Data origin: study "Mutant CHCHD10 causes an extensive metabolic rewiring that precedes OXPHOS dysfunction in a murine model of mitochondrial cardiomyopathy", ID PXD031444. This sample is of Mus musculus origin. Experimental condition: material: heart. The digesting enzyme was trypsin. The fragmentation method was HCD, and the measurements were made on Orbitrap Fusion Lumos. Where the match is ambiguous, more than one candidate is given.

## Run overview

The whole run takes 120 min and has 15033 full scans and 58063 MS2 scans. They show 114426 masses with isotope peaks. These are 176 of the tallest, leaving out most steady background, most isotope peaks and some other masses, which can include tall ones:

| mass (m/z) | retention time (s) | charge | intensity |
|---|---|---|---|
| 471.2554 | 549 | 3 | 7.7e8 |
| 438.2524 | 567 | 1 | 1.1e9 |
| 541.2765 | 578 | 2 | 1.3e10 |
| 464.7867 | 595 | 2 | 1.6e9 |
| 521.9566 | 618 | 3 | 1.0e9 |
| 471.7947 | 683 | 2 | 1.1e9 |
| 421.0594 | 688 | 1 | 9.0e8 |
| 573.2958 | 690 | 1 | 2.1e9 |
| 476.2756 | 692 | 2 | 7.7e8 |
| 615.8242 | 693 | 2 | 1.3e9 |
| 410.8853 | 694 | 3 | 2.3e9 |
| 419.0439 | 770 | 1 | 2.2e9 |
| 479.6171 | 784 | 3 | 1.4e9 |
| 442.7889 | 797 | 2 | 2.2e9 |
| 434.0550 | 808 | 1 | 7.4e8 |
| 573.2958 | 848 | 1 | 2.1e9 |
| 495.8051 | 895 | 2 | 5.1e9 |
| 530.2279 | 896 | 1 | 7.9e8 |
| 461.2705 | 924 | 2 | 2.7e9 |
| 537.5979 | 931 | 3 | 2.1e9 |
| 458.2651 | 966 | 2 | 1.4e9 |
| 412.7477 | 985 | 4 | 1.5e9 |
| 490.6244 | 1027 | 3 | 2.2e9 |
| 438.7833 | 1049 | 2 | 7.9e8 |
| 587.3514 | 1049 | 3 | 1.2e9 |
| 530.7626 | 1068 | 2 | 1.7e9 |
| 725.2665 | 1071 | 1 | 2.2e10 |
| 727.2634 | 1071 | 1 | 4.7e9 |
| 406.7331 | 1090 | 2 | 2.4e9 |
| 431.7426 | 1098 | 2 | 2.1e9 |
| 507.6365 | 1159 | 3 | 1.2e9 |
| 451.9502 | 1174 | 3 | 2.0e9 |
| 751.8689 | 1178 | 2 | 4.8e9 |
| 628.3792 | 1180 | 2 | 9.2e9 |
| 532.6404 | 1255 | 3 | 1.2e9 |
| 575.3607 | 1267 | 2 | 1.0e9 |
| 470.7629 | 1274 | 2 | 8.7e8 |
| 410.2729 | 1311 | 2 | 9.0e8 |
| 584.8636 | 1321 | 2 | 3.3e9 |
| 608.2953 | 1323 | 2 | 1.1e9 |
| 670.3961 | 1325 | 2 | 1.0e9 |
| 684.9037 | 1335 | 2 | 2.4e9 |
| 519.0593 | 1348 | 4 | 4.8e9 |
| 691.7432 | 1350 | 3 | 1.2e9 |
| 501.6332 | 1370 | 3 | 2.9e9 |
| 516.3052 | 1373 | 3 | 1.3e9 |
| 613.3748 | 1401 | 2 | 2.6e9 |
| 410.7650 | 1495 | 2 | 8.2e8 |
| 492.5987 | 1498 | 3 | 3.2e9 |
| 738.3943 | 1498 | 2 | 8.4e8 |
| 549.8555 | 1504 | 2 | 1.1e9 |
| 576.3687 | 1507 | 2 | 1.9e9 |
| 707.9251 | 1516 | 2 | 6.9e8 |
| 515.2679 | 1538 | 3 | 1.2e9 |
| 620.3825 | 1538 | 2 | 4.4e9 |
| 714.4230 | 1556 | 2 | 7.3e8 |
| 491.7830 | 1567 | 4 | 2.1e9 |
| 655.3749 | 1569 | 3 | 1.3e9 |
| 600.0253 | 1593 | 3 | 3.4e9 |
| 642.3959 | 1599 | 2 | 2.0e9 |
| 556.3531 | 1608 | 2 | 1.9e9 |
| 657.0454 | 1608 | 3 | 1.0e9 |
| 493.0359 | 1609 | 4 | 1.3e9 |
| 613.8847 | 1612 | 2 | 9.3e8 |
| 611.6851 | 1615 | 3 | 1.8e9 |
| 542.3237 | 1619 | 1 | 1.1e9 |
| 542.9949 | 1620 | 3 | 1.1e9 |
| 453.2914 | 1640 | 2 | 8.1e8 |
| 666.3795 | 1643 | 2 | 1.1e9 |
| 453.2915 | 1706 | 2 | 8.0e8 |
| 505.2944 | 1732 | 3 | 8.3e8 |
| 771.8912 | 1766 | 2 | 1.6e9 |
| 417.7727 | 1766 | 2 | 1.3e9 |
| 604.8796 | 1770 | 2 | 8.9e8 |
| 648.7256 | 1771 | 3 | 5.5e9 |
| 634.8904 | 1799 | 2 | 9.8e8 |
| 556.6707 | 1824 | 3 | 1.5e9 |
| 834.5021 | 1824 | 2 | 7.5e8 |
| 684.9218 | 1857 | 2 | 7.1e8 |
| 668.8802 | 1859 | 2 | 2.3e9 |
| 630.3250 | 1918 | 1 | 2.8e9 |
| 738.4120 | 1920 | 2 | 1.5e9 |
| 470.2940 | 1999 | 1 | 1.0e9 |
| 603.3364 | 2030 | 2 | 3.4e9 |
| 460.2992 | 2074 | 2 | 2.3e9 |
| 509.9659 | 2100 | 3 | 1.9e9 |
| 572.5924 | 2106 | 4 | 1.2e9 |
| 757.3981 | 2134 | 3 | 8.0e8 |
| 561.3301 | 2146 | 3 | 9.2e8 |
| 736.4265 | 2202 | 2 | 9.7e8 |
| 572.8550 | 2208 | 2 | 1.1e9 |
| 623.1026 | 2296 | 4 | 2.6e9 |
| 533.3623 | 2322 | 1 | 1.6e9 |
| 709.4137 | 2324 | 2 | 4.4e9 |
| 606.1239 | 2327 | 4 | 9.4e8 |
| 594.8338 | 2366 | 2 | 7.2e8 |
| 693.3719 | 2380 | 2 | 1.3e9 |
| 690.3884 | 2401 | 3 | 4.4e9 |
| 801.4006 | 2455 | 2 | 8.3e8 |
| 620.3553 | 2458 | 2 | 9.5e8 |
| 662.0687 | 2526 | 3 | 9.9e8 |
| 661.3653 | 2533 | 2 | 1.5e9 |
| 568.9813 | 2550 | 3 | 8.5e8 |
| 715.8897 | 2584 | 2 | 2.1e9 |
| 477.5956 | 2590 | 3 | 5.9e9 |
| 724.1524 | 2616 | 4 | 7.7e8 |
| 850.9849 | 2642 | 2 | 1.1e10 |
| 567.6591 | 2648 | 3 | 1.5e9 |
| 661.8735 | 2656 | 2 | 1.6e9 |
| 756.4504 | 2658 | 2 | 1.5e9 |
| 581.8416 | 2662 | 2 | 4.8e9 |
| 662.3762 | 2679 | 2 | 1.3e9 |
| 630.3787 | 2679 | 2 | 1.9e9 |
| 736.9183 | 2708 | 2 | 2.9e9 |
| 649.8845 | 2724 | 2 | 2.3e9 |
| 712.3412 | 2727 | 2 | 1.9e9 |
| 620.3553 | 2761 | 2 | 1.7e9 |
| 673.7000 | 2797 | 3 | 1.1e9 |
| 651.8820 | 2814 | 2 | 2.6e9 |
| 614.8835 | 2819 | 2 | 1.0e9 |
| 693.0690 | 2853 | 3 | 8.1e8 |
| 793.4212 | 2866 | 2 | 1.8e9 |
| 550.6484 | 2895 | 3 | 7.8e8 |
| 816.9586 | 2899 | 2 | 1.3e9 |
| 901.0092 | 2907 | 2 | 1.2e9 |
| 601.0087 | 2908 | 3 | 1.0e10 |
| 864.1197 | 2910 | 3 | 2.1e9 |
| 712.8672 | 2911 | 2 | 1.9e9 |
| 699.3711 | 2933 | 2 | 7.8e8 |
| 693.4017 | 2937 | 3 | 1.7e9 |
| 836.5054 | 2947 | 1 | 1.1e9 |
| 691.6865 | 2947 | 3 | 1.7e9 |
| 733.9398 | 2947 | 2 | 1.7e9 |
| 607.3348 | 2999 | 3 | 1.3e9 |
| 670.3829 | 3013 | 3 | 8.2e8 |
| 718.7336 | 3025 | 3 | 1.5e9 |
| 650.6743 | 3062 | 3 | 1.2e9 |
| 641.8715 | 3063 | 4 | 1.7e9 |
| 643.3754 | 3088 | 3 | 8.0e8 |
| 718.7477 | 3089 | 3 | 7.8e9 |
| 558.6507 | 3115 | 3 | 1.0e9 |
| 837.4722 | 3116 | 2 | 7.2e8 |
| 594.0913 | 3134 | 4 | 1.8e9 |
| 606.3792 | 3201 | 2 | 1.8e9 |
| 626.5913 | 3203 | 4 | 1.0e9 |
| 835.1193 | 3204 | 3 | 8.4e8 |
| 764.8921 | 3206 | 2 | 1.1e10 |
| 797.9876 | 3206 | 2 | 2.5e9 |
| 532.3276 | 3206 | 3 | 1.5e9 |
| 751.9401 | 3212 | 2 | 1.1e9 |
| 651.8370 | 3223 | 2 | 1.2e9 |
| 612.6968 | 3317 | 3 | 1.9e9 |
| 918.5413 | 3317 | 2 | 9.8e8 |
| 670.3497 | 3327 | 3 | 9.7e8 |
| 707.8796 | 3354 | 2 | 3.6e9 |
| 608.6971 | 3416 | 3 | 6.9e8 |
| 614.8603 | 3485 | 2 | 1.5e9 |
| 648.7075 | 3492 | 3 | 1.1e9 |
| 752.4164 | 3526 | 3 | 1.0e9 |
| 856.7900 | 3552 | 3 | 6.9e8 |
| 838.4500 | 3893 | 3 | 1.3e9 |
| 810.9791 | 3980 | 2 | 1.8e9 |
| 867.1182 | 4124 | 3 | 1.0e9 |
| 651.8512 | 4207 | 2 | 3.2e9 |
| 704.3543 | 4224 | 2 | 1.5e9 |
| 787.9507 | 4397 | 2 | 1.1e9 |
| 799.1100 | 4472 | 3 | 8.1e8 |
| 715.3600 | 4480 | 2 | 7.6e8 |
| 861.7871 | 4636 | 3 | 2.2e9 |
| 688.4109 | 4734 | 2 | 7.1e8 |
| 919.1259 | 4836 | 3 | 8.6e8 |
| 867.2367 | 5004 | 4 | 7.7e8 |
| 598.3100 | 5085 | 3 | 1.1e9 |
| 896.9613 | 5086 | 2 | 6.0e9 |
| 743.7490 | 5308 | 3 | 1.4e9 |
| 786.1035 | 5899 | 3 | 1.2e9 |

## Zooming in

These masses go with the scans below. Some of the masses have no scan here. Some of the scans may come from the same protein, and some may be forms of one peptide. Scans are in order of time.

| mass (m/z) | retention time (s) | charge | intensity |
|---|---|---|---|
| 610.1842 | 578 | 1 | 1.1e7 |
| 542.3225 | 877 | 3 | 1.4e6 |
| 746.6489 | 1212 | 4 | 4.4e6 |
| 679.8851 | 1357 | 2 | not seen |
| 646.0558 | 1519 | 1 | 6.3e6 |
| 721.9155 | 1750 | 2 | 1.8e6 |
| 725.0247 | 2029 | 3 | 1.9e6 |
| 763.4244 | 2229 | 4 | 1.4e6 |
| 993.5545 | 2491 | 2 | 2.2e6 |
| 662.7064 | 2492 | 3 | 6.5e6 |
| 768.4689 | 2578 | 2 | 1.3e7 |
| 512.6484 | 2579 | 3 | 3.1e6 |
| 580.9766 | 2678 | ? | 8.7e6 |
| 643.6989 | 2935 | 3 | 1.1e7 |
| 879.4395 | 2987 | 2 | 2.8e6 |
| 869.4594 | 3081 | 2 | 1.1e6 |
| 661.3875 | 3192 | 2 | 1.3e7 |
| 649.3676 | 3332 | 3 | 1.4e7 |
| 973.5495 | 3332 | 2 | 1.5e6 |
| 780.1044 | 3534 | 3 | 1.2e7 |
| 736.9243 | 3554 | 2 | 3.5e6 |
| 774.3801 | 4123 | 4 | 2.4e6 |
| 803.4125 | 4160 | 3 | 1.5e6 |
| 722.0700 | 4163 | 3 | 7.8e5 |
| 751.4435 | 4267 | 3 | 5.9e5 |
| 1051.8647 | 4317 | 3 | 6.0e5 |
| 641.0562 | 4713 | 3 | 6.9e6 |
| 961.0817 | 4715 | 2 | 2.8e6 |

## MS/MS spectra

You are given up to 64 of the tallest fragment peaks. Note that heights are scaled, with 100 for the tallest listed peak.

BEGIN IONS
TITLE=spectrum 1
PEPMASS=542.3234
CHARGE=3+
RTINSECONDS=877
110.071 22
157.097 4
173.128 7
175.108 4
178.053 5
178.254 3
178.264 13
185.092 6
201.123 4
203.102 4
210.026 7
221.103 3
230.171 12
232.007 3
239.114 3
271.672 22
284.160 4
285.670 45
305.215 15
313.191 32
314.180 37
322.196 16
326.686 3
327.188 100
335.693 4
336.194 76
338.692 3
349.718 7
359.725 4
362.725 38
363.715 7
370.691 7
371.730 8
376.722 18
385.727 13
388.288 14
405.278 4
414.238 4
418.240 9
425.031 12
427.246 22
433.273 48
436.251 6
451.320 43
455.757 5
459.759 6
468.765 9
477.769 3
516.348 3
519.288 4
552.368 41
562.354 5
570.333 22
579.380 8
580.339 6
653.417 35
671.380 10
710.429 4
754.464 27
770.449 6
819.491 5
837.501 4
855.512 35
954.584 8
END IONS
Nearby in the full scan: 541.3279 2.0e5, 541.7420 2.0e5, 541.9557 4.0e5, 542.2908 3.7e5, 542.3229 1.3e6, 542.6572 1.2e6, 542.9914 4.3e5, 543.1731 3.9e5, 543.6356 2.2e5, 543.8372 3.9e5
Potential peptides:
#1 (tmtpro)-QHTVTTTTK(tmtpro) (firm)
What each peak is:
- imm. H, 110.07
- internal-TV-28, 173.13
- internal-TT-28, 175.11
- internal-TT-18, 185.09
- internal-TV, 201.12
- internal-TT, 203.10
- internal-HT-18, 221.10
- internal-HT, 239.11
- b2^2, 285.67
- whole tag, 305.22
- b3-18^2, 327.19
- b3^2, 336.19
- b4-18^2, 376.72
- b4^2, 385.73
- a1, 405.28
- b5-18^2, 427.25
- b1, 433.27
- b5^2, 436.25
- y1, 451.32
- b6-18^2, 477.77
- y2, 552.37
- b2, 570.33
- y3, 653.42
- b3, 671.38
- y4, 754.46
- b4, 770.45
- y5-18, 837.50
- y5, 855.51
- y6, 954.58

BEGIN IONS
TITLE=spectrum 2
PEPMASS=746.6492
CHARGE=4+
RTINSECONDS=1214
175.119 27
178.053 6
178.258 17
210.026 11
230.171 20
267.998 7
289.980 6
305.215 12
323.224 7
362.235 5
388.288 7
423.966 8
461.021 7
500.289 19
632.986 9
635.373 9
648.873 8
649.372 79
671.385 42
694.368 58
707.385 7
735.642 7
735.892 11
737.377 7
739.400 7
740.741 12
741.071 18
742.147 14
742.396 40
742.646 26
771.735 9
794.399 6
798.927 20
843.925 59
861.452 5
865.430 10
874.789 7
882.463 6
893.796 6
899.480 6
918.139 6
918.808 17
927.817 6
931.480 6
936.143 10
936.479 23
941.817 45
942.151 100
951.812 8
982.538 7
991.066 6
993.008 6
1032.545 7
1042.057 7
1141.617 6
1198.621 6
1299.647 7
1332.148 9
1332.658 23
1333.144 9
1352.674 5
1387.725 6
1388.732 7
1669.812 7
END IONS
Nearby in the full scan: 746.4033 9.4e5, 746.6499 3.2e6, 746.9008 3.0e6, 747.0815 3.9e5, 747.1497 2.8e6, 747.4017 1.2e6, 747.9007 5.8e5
Potential peptides:
#1 (tmtpro)-GSSGGSGAK(tmtpro)PSDTASEATRPATLNR (good)
What each peak is:
- y1, 175.12
- whole tag, 305.22
- b1, 362.24
- y9^2, 500.29
- b9^2, 649.37
- y6, 671.39
- y13^2, 694.37
- b6, 737.38
- p-18^4, 742.15
- p-17^4, 742.40
- p-17^4 13C, 742.65
- b19^3, 771.74
- b7, 794.40
- b12^2, 798.93
- y16^2, 843.93
- b22^3, 861.45
- b8, 865.43
- y24^3, 874.79
- y9-17, 982.54
- b16^2, 993.01
- y11-17, 1198.62
- y13, 1387.73
- y13 13C, 1388.73
- y16-17, 1669.81

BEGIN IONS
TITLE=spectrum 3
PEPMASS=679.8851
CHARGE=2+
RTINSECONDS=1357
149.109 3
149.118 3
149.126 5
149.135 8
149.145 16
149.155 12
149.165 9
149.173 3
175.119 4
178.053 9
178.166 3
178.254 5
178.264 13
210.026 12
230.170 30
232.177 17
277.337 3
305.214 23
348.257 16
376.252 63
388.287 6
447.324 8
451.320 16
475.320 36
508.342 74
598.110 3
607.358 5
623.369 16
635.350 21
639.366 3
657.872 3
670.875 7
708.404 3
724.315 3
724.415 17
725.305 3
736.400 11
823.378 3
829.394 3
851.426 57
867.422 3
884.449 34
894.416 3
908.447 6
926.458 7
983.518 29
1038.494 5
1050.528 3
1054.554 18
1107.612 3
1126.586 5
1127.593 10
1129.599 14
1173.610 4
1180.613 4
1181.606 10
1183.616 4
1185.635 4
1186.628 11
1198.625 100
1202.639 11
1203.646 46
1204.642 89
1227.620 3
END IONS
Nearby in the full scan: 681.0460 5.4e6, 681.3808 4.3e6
Potential peptides:
#1 (tmtpro)-AVC(cam)TDGK(tmtpro) (firm)
What each peak is:
- whole tag, 305.21
- a1, 348.26
- b1, 376.25
- a2, 447.32
- y1, 451.32
- b2, 475.32
- y2, 508.34
- a3, 607.36
- y3, 623.37
- b3, 635.35
- p-18^2, 670.88
- a4, 708.40
- y4, 724.42
- b4, 736.40
- b5, 851.43
- y5-17, 867.42
- y5, 884.45
- b6, 908.45
- y6, 983.52

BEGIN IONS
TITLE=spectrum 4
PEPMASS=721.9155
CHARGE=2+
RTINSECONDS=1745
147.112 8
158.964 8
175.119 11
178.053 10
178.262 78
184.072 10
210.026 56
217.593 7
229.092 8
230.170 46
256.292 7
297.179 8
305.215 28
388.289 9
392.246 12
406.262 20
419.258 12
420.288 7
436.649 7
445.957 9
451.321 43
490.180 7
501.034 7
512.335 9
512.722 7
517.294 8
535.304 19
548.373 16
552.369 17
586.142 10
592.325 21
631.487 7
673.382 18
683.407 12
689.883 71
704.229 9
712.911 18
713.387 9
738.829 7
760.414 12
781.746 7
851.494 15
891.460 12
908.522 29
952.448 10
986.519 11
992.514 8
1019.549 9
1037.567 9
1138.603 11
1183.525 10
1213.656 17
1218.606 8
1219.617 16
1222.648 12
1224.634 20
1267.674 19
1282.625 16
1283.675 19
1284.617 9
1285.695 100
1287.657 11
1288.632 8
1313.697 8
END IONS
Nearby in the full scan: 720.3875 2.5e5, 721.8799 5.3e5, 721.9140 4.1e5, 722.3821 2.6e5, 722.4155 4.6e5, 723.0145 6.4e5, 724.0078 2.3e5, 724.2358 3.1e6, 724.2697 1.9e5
Potential peptides:
#1 (tmtpro)-TEGPAMTK(tmtpro) (firm)
What each peak is:
- whole tag, 305.22
- b1, 406.26
- y1, 451.32
- b2-18, 517.29
- b2, 535.30
- y2, 552.37
- b3, 592.33
- y3, 683.41
- p-18^2, 712.91
- b5, 760.41
- y5, 851.49
- b6, 891.46
- y6, 908.52
- b7, 992.51
- y7-18, 1019.55
- y7, 1037.57

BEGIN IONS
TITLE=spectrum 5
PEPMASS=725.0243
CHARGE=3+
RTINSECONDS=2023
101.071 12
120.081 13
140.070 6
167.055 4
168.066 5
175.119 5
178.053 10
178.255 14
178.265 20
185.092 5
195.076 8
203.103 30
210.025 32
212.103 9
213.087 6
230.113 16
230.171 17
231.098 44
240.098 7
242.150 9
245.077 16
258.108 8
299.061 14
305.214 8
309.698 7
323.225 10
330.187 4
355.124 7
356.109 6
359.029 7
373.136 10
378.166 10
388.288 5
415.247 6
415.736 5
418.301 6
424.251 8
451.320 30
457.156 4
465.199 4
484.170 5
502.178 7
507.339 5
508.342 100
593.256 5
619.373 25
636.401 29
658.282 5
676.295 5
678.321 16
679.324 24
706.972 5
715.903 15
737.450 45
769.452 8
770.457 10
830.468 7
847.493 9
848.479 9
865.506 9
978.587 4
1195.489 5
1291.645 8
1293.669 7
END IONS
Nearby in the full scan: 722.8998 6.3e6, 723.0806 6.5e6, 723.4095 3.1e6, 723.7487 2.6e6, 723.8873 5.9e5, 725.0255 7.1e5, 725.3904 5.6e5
Potential peptides:
#1 TEFSTQEDEQLQTQGK(tmtpro) (firm)
What each peak is:
- imm. Q, 101.07
- imm. F, 120.08
- a2, 203.10
- internal-TQ-18, 212.10
- b2-18, 213.09
- internal-TQ, 230.11
- b2, 231.10
- internal-QE-18, 240.10
- internal-QL, 242.15
- internal-ED, 245.08
- internal-QE, 258.11
- whole tag, 305.21
- internal-QED-18, 355.12
- internal-QED, 373.14
- b3, 378.17
- y5-18^2, 424.25
- y1, 451.32
- b4, 465.20
- internal-QEDE, 502.18
- y2, 508.34
- y3-17, 619.37
- y3, 636.40
- b6-18, 676.30
- y4, 737.45
- y5-18, 847.49
- y5-17, 848.48
- y5, 865.51
- y6, 978.59

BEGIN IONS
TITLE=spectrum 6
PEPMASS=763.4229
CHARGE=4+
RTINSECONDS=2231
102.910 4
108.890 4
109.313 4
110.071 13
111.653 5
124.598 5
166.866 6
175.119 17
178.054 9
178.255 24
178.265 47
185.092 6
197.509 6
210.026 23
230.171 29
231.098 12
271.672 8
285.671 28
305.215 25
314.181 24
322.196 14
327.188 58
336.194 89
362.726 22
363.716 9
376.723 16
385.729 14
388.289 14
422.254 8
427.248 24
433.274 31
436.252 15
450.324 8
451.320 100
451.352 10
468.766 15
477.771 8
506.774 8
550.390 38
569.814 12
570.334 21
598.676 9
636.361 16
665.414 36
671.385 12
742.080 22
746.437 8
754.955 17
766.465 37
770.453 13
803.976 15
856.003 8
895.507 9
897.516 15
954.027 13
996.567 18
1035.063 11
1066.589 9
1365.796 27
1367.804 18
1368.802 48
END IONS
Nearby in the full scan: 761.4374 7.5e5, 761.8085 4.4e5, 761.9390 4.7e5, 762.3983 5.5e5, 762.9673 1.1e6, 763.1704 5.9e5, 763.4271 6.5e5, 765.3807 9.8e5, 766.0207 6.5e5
Potential peptides:
#1 (tmtpro)-QHTVTTTTK(tmtpro)GENFTETDVK(tmtpro) with an M+1 precursor (firm)
What each peak is:
- imm. H, 110.07
- internal-TE, 231.10
- b2^2, 285.67
- whole tag, 305.22
- b3-18^2, 327.19
- b3^2, 336.19
- b4-18^2, 376.72
- b4^2, 385.73
- b5-18^2, 427.25
- b1, 433.27
- b5^2, 436.25
- y1, 451.32
- b6-18^2, 477.77
- y2, 550.39
- b2, 570.33
- b12^3, 636.36
- y3, 665.41
- b3, 671.39
- y4, 766.47
- b4, 770.45
- b9^2, 803.98
- y5, 895.51
- b12^2, 954.03
- y6, 996.57

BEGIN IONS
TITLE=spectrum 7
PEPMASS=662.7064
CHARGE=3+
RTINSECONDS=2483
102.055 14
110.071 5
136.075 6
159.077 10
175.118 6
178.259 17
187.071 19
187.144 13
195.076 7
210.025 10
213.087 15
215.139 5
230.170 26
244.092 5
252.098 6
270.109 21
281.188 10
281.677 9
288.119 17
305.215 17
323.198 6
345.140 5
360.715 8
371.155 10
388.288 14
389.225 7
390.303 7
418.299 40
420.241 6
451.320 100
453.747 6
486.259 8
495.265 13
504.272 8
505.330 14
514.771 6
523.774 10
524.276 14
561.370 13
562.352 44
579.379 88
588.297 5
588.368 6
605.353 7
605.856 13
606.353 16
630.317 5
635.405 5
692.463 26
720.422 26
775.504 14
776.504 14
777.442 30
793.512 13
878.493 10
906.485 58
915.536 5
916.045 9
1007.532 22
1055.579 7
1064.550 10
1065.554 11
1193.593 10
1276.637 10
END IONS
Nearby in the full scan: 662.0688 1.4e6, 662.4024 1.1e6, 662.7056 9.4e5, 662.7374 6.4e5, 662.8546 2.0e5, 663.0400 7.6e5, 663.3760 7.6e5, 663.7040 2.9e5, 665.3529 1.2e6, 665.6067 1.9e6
Potential peptides:
#1 (tmtpro)-ISTGGGETGETLQK(tmtpro) (firm)
What each peak is:
- imm. E, 102.06
- internal-TG, 159.08
- internal-GE, 187.07
- internal-TL-28, 187.14
- internal-TL, 215.14
- internal-GGE, 244.09
- internal-GET-18, 270.11
- y2-17^2, 281.68
- internal-GET, 288.12
- whole tag, 305.22
- internal-GGET, 345.14
- a1, 390.30
- b1, 418.30
- y1, 451.32
- b2, 505.33
- y2-18, 561.37
- y2-17, 562.35
- y2, 579.38
- b3-18, 588.37
- y3, 692.46
- b5, 720.42
- y4-18, 775.50
- b6, 777.44
- y4, 793.51
- a7, 878.49
- b7, 906.49
- b8, 1007.53
- b9, 1064.55
- b9 13C, 1065.55
- b10, 1193.59
- b11-18, 1276.64

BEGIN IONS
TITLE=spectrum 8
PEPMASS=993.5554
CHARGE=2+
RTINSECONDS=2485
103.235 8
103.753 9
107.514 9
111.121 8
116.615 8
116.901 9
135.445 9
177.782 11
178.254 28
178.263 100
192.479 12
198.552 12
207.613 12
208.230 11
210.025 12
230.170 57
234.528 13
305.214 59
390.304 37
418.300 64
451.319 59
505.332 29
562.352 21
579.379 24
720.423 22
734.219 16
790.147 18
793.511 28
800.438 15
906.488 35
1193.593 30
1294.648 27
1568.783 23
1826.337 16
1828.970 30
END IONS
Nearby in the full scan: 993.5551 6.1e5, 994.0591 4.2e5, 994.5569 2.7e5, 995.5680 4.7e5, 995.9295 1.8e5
Same neutral mass as scan 7, in a different charge state and at about the same time. Recurring here: that scan's b1, b2, b5, b7, b10, y1, y2 and y4.
Potential peptides:
#1 (tmtpro)-ISTGGGETGETLQK(tmtpro) (firm)
What each peak is:
- whole tag, 305.21
- a1, 390.30
- b1, 418.30
- y1, 451.32
- b2, 505.33
- y2-17, 562.35
- y2, 579.38
- b5, 720.42
- y4, 793.51
- b7, 906.49
- b10, 1193.59
- b11, 1294.65

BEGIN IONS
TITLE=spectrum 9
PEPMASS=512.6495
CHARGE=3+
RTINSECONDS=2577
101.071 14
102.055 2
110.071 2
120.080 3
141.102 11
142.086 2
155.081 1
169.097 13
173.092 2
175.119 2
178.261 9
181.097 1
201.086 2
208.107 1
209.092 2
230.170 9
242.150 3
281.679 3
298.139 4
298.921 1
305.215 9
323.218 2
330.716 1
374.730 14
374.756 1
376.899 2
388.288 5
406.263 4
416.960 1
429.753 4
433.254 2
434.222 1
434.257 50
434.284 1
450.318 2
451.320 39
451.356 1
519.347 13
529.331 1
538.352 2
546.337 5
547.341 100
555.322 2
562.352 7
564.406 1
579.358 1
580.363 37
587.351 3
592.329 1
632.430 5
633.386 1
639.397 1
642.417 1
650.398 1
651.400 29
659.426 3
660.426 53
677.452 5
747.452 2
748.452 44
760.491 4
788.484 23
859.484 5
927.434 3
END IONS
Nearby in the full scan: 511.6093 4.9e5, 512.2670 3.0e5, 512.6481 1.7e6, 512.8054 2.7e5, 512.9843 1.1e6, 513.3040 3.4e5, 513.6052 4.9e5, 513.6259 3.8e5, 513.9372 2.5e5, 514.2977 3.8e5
Potential peptides:
#1 (tmtpro)-EIIQPAEK(tmtpro) (firm)
What each peak is:
- imm. Q, 101.07
- imm. E, 102.06
- internal-PA-28, 141.10
- internal-PA, 169.10
- internal-AE-28, 173.09
- internal-AE, 201.09
- internal-IQ, 242.15
- y2-18^2, 281.68
- internal-PAE, 298.14
- whole tag, 305.22
- y4^2, 374.73
- a1, 406.26
- y5-18^2, 429.75
- b1, 434.26
- y1, 451.32
- a2, 519.35
- b2-18, 529.33
- b2, 547.34
- y2-18, 562.35
- y2, 580.36
- a3, 632.43
- y3-18, 633.39
- b3-18, 642.42
- y3, 651.40
- b3, 660.43
- y4, 748.45
- a4, 760.49
- b4, 788.48
- y5-17, 859.48

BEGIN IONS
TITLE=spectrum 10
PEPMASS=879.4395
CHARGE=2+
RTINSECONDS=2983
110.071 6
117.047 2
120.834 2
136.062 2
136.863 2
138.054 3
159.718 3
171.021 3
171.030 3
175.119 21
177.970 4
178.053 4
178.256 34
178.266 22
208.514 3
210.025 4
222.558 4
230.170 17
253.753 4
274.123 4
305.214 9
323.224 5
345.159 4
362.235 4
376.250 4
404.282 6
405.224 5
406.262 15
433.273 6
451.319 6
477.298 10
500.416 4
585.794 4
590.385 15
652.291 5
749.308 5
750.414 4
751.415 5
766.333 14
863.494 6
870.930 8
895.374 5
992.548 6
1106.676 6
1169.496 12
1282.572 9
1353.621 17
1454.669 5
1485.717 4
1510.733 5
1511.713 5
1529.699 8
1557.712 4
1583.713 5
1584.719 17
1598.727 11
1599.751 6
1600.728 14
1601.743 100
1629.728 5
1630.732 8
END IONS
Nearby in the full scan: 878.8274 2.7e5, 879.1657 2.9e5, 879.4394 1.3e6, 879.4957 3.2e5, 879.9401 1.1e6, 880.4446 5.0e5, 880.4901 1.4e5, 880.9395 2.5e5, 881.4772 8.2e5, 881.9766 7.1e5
Potential peptides:
#1 (tmtpro)-TAIC(cam)IENSC(cam)MVR (firm)
What each peak is:
- y1, 175.12
- whole tag, 305.21
- internal-AIC(cam), 345.16
- y3, 405.22
- b1, 406.26
- b2, 477.30
- b3, 590.39
- y5, 652.29
- y6-17, 749.31
- b4, 750.41
- y6, 766.33
- b5, 863.49
- p-17^2, 870.93
- y7, 895.37
- b6, 992.55

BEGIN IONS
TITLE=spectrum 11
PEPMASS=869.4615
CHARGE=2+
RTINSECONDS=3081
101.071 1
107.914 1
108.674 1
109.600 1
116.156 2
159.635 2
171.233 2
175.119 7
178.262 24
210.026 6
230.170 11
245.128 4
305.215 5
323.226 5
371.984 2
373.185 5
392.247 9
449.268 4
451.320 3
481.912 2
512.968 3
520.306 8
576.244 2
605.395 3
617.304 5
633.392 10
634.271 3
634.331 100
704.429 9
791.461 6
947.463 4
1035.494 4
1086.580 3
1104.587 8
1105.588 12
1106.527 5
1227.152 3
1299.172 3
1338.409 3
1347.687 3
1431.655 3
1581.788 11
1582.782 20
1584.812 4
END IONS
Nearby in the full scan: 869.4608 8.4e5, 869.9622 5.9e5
Potential peptides:
#1 (tmtpro)-SGALASPTDPFQSR (firm)
What each peak is:
- imm. Q, 101.07
- y1, 175.12
- y2-17, 245.13
- whole tag, 305.22
- y3-17, 373.19
- b1, 392.25
- b2, 449.27
- b3, 520.31
- a4, 605.40
- y5-17, 617.30
- b4, 633.39
- y5, 634.33
- b5, 704.43
- b6, 791.46
- y8, 947.46
- b9-18, 1086.58
- b9, 1104.59

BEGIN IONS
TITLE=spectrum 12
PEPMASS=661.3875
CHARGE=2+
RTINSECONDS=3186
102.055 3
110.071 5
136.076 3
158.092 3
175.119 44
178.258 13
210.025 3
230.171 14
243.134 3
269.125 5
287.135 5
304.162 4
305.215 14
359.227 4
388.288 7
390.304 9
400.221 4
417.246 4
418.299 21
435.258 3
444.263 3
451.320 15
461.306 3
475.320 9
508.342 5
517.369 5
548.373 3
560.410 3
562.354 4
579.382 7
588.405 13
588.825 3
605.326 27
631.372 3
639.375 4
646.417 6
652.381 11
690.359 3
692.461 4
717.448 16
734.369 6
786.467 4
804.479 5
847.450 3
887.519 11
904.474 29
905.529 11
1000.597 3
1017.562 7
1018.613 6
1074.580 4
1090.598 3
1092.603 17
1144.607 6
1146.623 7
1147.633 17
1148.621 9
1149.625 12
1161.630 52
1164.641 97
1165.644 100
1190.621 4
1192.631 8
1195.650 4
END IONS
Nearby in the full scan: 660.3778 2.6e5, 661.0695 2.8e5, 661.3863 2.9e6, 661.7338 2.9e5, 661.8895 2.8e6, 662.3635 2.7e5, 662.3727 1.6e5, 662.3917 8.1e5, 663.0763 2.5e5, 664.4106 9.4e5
Potential peptides:
#1 (tmtpro)-LGIESTLER (firm)
What each peak is:
- imm. E, 102.06
- y1-17, 158.09
- y1, 175.12
- y2-17, 287.14
- y2, 304.16
- whole tag, 305.22
- a1, 390.30
- y3-17, 400.22
- y3, 417.25
- b1, 418.30
- b2, 475.32
- a3, 560.41
- b3, 588.41
- y5, 605.33
- p-18^2, 652.38
- b4, 717.45
- y6, 734.37
- b5-18, 786.47
- b5, 804.48
- y7, 847.45
- b6-18, 887.52
- y8, 904.47
- b6, 905.53
- b7-18, 1000.60
- b7, 1018.61

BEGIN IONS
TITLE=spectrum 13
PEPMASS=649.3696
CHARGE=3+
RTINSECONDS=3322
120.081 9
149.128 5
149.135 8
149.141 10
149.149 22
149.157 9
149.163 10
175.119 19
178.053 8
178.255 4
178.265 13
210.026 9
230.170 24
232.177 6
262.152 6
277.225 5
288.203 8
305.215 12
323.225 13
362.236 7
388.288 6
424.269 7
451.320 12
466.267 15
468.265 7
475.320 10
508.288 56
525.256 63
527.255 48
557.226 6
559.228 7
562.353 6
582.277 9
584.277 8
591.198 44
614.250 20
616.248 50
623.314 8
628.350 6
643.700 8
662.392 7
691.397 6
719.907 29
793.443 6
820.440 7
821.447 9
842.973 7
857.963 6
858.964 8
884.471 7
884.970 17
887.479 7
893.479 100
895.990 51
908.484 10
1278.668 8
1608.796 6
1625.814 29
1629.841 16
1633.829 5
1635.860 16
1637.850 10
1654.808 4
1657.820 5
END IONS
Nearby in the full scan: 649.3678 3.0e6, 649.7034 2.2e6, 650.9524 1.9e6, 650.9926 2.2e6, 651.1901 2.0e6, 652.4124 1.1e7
Potential peptides:
#1 (tmtpro)-GLSEEAK(tmtpro)DFVSR (firm)
What each peak is:
- imm. F, 120.08
- y1, 175.12
- y2, 262.15
- whole tag, 305.22
- b1, 362.24
- b2, 475.32
- y4, 508.29
- b3, 562.35
- y5, 623.31
- y8^2, 628.35
- b7^2, 662.39
- b4, 691.40
- b8^2, 719.91
- b9^2, 793.44
- b5, 820.44
- b10^2, 842.97

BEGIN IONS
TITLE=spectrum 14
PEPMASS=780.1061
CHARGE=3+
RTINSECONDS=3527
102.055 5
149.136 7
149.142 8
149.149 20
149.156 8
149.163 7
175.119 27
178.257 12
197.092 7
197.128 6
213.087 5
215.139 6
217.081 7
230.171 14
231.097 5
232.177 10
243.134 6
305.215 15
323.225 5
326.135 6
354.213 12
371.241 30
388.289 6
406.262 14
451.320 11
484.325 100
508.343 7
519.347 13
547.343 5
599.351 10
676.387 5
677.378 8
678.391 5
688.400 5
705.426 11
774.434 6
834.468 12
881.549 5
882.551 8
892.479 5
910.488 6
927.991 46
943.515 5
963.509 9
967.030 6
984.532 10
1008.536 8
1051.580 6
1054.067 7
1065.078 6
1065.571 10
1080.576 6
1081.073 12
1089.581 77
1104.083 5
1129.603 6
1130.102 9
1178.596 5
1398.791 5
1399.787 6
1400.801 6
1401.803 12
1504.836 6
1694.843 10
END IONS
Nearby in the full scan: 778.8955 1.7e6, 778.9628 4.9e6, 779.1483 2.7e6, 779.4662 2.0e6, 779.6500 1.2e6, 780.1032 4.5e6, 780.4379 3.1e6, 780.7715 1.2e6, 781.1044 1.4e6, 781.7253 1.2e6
Potential peptides:
#1 (tmtpro)-TLWEESQK(tmtpro)EDIPVR (firm)
What each peak is:
- imm. E, 102.06
- y1, 175.12
- internal-PV, 197.13
- internal-ES, 217.08
- whole tag, 305.22
- y3-17, 354.21
- y3, 371.24
- b1, 406.26
- y4, 484.33
- b2, 519.35
- y5, 599.35
- internal-K(tmtpro)ED, 677.38
- y9^2, 688.40
- b3, 705.43
- p-17^3, 774.43
- b4, 834.47
- y12^2, 910.49
- b10^2, 927.99
- b5, 963.51
- y13^2, 967.03
- b11^2, 984.53
- b7, 1178.60
- y10, 1504.84

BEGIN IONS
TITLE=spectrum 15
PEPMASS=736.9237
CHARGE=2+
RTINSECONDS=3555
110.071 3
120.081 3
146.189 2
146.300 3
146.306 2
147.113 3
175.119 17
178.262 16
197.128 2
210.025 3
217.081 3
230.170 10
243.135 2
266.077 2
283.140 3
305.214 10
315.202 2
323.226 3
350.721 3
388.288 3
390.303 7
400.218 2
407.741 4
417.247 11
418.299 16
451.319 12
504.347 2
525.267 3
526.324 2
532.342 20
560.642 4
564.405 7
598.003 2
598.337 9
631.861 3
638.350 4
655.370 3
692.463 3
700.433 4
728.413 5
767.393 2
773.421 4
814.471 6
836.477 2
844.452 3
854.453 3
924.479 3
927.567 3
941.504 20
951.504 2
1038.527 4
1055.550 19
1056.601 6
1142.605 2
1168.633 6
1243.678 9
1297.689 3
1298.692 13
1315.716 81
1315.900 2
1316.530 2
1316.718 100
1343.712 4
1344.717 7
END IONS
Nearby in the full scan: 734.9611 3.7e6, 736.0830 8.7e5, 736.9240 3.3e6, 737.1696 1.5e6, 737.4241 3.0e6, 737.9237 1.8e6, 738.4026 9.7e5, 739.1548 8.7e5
Potential peptides:
#1 (tmtpro)-LNPANLELER (firm)
What each peak is:
- y1, 175.12
- internal-NPA, 283.14
- whole tag, 305.21
- a1, 390.30
- y3-17, 400.22
- y3, 417.25
- b1, 418.30
- a2, 504.35
- internal-PANLE, 525.27
- b2, 532.34
- internal-PANLEL, 638.35
- b4, 700.43
- p-17^2, 728.41
- y6, 773.42
- b5, 814.47
- y7, 844.45
- y8-17, 924.48
- b6, 927.57
- y8, 941.50
- y9-17, 1038.53
- y9, 1055.55
- b7, 1056.60

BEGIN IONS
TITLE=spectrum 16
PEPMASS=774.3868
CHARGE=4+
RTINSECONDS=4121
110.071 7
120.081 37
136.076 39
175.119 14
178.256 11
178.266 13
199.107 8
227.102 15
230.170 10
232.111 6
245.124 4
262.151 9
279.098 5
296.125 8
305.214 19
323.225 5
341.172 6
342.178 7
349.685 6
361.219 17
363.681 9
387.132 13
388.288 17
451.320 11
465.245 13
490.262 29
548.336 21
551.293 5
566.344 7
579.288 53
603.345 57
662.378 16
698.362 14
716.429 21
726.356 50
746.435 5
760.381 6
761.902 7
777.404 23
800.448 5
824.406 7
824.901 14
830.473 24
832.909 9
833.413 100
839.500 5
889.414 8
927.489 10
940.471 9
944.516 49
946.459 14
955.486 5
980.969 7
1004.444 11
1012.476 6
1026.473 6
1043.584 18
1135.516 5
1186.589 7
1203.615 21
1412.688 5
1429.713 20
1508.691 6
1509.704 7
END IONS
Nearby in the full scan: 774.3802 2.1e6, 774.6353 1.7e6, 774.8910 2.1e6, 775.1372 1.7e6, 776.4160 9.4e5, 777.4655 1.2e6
Potential peptides:
#1 (tmtpro)-C(cam)NFYDNK(tmtpro)DPEC(cam)VNNLLEVSR (firm)
What each peak is:
- imm. F, 120.08
- imm. Y, 136.08
- y1, 175.12
- internal-PE-28, 199.11
- internal-PE, 227.10
- y2-17, 245.12
- y2, 262.15
- internal-YD, 279.10
- whole tag, 305.21
- internal-NNL, 342.18
- y3, 361.22
- internal-PEC(cam), 387.13
- b1, 465.25
- y4, 490.26
- internal-K(tmtpro)D, 548.34
- a2, 551.29
- b2, 579.29
- y5, 603.35
- internal-DNK(tmtpro), 662.38
- a3, 698.36
- y6, 716.43
- b3, 726.36
- internal-DNK(tmtpro)D, 777.40
- b8-18^2, 824.41
- b8-17^2, 824.90
- y7, 830.47
- b8^2, 833.41
- b4, 889.41
- y8-17, 927.49
- y8, 944.52
- b10^2, 946.46
- b5, 1004.44
- b11^2, 1026.47
- y9, 1043.58
- y10-17, 1186.59
- y10, 1203.62
- y12-17, 1412.69
- y12, 1429.71

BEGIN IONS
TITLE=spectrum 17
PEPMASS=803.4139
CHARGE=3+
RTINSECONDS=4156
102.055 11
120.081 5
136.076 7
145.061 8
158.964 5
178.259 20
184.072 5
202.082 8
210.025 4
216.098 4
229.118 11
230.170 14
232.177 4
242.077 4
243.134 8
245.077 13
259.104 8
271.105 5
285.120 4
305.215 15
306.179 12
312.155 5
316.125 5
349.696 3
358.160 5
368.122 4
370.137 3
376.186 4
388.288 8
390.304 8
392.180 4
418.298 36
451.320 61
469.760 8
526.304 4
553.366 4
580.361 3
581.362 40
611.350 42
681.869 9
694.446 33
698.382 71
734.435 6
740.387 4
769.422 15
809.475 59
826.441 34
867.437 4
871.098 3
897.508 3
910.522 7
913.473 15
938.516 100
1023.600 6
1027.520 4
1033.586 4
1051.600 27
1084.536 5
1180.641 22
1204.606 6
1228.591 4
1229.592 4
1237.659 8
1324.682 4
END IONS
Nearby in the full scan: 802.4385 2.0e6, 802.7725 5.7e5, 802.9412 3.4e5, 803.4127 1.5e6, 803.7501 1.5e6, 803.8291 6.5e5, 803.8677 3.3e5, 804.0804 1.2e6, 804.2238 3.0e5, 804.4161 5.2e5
Potential peptides:
#1 (tmtpro)-LYLDELEGSGNSGASC(cam)K(tmtpro) (firm)
What each peak is:
- imm. E, 102.06
- imm. Y, 136.08
- internal-GS, 145.06
- internal-NS-18, 184.07
- internal-NS, 202.08
- internal-SGA, 216.10
- internal-LD, 229.12
- internal-EL, 243.13
- internal-DE, 245.08
- internal-SGN, 259.10
- whole tag, 305.22
- y2^2, 306.18
- internal-GSGN, 316.13
- y3^2, 349.70
- internal-LDE, 358.16
- a1, 390.30
- internal-YLD, 392.18
- b1, 418.30
- y1, 451.32
- a2, 553.37
- b2, 581.36
- y2, 611.35
- b3, 694.45
- y3, 698.38
- y4, 769.42
- b4, 809.48
- y5, 826.44
- a5, 910.52
- y6, 913.47
- b5, 938.52
- a6, 1023.60
- y7, 1027.52
- b6-18, 1033.59
- b6, 1051.60
- y8, 1084.54
- b7, 1180.64
- y10, 1228.59
- y10 13C, 1229.59
- b8, 1237.66

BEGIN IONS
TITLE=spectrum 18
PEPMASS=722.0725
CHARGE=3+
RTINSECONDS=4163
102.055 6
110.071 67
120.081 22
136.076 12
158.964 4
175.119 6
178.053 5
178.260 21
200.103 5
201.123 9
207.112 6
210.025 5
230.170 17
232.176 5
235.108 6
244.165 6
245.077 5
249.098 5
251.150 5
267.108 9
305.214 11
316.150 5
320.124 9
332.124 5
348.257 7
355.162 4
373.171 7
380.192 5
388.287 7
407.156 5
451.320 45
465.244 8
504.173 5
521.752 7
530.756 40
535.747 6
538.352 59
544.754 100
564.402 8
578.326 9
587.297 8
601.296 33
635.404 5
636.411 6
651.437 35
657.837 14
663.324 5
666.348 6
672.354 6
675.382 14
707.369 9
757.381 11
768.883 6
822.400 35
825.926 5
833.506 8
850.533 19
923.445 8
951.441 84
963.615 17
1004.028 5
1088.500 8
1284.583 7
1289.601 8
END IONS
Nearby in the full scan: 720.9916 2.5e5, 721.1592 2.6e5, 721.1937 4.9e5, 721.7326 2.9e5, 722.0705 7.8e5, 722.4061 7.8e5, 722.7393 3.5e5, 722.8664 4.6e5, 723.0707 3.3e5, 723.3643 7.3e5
Potential peptides:
#1 (tmtpro)-C(cam)LEDEHLLQAISK(tmtpro) (firm)
What each peak is:
- imm. E, 102.06
- imm. H, 110.07
- internal-QA, 200.10
- internal-IS, 201.12
- internal-ED, 245.08
- internal-EH-18, 249.10
- internal-HL, 251.15
- internal-EH, 267.11
- whole tag, 305.21
- internal-EHL, 380.19
- y1, 451.32
- b1, 465.24
- b6-18^2, 535.75
- y2, 538.35
- b6^2, 544.75
- b2, 578.33
- b7^2, 601.30
- y3, 651.44
- b8^2, 657.84
- b3, 707.37
- b10^2, 757.38
- b4, 822.40
- y5-17, 833.51
- y5, 850.53
- a5, 923.45
- b5, 951.44
- y6, 963.62
- b6, 1088.50

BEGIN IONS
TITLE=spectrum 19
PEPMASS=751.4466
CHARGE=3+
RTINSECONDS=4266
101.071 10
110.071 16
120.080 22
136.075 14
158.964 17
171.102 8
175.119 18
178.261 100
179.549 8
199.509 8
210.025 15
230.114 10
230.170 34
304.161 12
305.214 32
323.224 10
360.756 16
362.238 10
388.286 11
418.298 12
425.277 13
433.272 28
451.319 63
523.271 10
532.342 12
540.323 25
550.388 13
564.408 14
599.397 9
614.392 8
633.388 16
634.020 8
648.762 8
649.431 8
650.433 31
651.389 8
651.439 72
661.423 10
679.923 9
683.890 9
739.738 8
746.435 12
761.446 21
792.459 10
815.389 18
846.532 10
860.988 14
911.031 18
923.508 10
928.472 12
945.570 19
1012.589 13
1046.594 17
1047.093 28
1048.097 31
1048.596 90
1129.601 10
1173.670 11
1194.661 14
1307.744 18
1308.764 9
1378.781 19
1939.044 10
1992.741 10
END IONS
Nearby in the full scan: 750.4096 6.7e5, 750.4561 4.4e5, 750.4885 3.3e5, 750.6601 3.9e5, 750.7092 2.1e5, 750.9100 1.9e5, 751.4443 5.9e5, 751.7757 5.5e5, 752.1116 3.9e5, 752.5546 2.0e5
Potential peptides:
#1 (tmtpro)-QVTQLAIDTEERLK(tmtpro) (firm)
What each peak is:
- imm. Q, 101.07
- whole tag, 305.21
- y3^2, 360.76
- y4^2, 425.28
- b1, 433.27
- y1, 451.32
- b2, 532.34
- y6^2, 540.32
- y2, 564.41
- b3, 633.39
- y10^2, 746.44
- b4, 761.45
- y12^2, 860.99
- b6, 945.57
- b8, 1173.67
- y7, 1194.66
- y8, 1307.74
- y9, 1378.78

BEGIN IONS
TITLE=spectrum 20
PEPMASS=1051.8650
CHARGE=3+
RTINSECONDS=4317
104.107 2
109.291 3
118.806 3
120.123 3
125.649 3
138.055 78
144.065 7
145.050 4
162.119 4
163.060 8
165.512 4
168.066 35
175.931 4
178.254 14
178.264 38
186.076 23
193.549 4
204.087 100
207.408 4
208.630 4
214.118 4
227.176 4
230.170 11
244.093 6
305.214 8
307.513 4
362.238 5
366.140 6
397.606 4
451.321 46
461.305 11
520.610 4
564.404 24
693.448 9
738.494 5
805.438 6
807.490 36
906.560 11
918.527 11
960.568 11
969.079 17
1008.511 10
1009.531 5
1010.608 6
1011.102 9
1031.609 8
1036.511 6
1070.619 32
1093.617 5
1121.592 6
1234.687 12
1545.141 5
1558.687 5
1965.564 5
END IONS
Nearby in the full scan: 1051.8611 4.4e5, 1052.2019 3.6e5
Potential peptides:
#1 (tmtpro)-GVN(HexNAc2Hex5)ETLLVNELK(tmtpro) (good)
What each peak is:
- HexNAc fragment oxonium, 138.06
- HexNAc fragment oxonium, 144.07
- HexNAc-2H2O oxonium, 168.07
- HexNAc-H2O oxonium, 186.08
- HexNAc oxonium, 204.09
- internal-VN, 214.12
- internal-LL, 227.18
- internal-NE, 244.09
- whole tag, 305.21
- b1, 362.24
- HexHexNAc oxonium, 366.14
- y1, 451.32
- b2, 461.31
- y2, 564.40
- y3, 693.45
- b5, 805.44
- y4, 807.49
- y5, 906.56
- b6, 918.53
- Y0^2, 969.08
- b7, 1031.61
- Y1^2, 1070.62

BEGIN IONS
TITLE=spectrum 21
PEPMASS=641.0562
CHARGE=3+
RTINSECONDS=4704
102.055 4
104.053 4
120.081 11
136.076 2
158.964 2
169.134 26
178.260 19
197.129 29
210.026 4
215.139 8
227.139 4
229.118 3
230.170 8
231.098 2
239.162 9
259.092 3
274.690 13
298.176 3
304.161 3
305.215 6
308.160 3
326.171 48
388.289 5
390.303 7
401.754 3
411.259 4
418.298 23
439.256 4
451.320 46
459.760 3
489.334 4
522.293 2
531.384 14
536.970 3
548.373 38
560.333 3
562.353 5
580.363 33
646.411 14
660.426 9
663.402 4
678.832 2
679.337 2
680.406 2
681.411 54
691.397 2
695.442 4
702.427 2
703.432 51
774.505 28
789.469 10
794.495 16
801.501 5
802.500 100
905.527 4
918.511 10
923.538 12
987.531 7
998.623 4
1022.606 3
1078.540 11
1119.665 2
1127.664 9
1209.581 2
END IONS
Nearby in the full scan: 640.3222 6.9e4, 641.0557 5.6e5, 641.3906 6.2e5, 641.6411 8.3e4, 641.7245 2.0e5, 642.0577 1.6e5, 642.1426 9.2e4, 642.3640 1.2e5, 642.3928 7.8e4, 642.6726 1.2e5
Potential peptides:
#1 (tmtpro)-IIDGVPVEITEK(tmtpro) (firm)
What each peak is:
- imm. E, 102.06
- internal-VP-28, 169.13
- internal-VP, 197.13
- internal-IT, 215.14
- internal-ID, 229.12
- internal-TE, 231.10
- whole tag, 305.22
- internal-PVE-18, 308.16
- internal-PVE, 326.17
- a1, 390.30
- b1, 418.30
- internal-PVEI, 439.26
- y1, 451.32
- b2, 531.38
- y7^2, 560.33
- y2-18, 562.35
- y2, 580.36
- b3, 646.41
- y3-18, 663.40
- y3, 681.41
- b4, 703.43
- a5, 774.51
- y4, 794.50
- b5, 802.50
- y5-18, 905.53
- y5, 923.54
- b7, 998.62
- y6, 1022.61
- y7, 1119.67
- b8, 1127.66

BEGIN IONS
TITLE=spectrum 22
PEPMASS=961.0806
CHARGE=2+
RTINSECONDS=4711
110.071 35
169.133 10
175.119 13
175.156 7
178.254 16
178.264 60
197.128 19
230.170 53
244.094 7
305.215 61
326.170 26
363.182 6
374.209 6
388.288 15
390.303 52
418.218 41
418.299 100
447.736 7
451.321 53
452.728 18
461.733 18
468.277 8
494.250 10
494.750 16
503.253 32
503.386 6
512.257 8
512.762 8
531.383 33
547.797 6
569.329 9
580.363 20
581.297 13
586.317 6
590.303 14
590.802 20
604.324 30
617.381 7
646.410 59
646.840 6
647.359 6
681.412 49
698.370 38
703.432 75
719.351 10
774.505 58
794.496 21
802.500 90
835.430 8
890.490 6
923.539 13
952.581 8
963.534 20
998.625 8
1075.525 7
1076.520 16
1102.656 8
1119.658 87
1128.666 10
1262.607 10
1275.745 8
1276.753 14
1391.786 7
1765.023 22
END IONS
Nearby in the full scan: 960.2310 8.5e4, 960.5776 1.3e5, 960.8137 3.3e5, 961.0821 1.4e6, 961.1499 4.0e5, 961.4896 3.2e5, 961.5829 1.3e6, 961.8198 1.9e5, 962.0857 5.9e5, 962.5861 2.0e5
The same neutral mass as scan 21, at another charge and at about the same time. Shared peaks include scan 21's b5, b7, y1, y2, y3, y4, y5 and y7.
Potential peptides:
#1 (tmtpro)-IIDGVPVEITEK(tmtpro) (firm)
What each peak is:
- internal-VP-28, 169.13
- internal-VP, 197.13
- whole tag, 305.22
- internal-PVE, 326.17
- a1, 390.30
- b1, 418.30
- y1, 451.32
- a2, 503.39
- b2, 531.38
- y2, 580.36
- b3, 646.41
- y3, 681.41
- b4, 703.43
- a5, 774.51
- y4, 794.50
- b5, 802.50
- y5, 923.54
- b7, 998.63
- y7, 1119.66
- y9, 1275.75
Apparently also in the isolation window: (tmtpro)-YTEHSTVGLAQQWDQLDQLGMR, charge 3, m/z 960.82; its peaks: y1 175.12, y3 363.18, b2 569.33, y5 604.32, b3 698.37, y6 719.35, b4 835.43, y9 1075.53

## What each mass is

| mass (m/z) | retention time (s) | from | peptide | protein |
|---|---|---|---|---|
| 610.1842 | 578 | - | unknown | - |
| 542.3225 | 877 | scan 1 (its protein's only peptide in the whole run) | (tmtpro)-QHTVTTTTK(tmtpro) | Prnp (rests on one peptide) |
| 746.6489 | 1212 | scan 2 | (tmtpro)-GSSGGSGAK(tmtpro)PSDTASEATRPATLNR | Eif4g1 |
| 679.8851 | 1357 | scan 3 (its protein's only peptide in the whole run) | (tmtpro)-AVC(cam)TDGK(tmtpro) | Coq10a (rests on one peptide) |
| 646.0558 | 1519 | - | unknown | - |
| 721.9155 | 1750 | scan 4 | (tmtpro)-TEGPAMTK(tmtpro) | Postn |
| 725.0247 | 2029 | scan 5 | TEFSTQEDEQLQTQGK(tmtpro) | Phyhd1 |
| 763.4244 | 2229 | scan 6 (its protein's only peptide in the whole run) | (tmtpro)-QHTVTTTTK(tmtpro)GENFTETDVK(tmtpro) with an M+1 precursor | Prnp (rests on one peptide) |
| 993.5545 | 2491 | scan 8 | (tmtpro)-ISTGGGETGETLQK(tmtpro) | Postn |
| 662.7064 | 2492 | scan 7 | (tmtpro)-ISTGGGETGETLQK(tmtpro) | Postn |
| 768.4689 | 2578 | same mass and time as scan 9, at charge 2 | (tmtpro)-EIIQPAEK(tmtpro) | Postn |
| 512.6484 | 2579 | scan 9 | (tmtpro)-EIIQPAEK(tmtpro) | Postn |
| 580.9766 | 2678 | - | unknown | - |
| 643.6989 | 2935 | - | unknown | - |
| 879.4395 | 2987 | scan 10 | (tmtpro)-TAIC(cam)IENSC(cam)MVR | Postn |
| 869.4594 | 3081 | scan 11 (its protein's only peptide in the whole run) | (tmtpro)-SGALASPTDPFQSR | Trim47 (rests on one peptide) |
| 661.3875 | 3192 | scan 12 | (tmtpro)-LGIESTLER | Eif4g1 |
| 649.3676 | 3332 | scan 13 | (tmtpro)-GLSEEAK(tmtpro)DFVSR | Mylk3 |
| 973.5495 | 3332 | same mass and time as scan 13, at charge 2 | (tmtpro)-GLSEEAK(tmtpro)DFVSR | Mylk3 |
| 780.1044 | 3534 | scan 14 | (tmtpro)-TLWEESQK(tmtpro)EDIPVR | Mylk3 |
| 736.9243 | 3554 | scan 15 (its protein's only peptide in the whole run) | (tmtpro)-LNPANLELER | Myoc (rests on one peptide) |
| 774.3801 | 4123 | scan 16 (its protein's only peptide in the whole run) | (tmtpro)-C(cam)NFYDNK(tmtpro)DPEC(cam)VNNLLEVSR | Ctsa (rests on one peptide) |
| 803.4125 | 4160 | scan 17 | (tmtpro)-LYLDELEGSGNSGASC(cam)K(tmtpro) | Gopc |
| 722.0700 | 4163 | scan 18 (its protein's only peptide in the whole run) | (tmtpro)-C(cam)LEDEHLLQAISK(tmtpro) | Mtmr6 (rests on one peptide) |
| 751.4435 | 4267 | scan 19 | (tmtpro)-QVTQLAIDTEERLK(tmtpro) | Eif4g1 |
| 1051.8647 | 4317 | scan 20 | (tmtpro)-GVN(HexNAc2Hex5)ETLLVNELK(tmtpro) | Postn |
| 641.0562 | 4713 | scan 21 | (tmtpro)-IIDGVPVEITEK(tmtpro) | Postn |
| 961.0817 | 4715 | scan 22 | (tmtpro)-IIDGVPVEITEK(tmtpro) | Postn |

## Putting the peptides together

- Scans 1 and 6: 2 peptides of Major prion protein (Prnp, P04925). These scans cover residues 185-203 of its 254 residues.
- Scans 2, 12 and 19: 3 peptides of Eukaryotic translation initiation factor 4 gamma 1 (Eif4g1, Q6NZJ6). These scans cover residues 786-799, 1100-1124 and 1281-1289 of its 1600 residues.
- Scans 4, 7, 8, 9, 10, 20, 21 and 22: 6 peptides of Periostin (Postn, Q62009). These scans cover residues 466-477, 492-499, 599-610, 697-704, 738-749 and 767-780 of its 838 residues.
- Scans 13 and 14: 2 peptides of Myosin light chain kinase 3 (Mylk3, Q3UIZ8). These scans cover residues 190-203 and 714-725 of its 795 residues.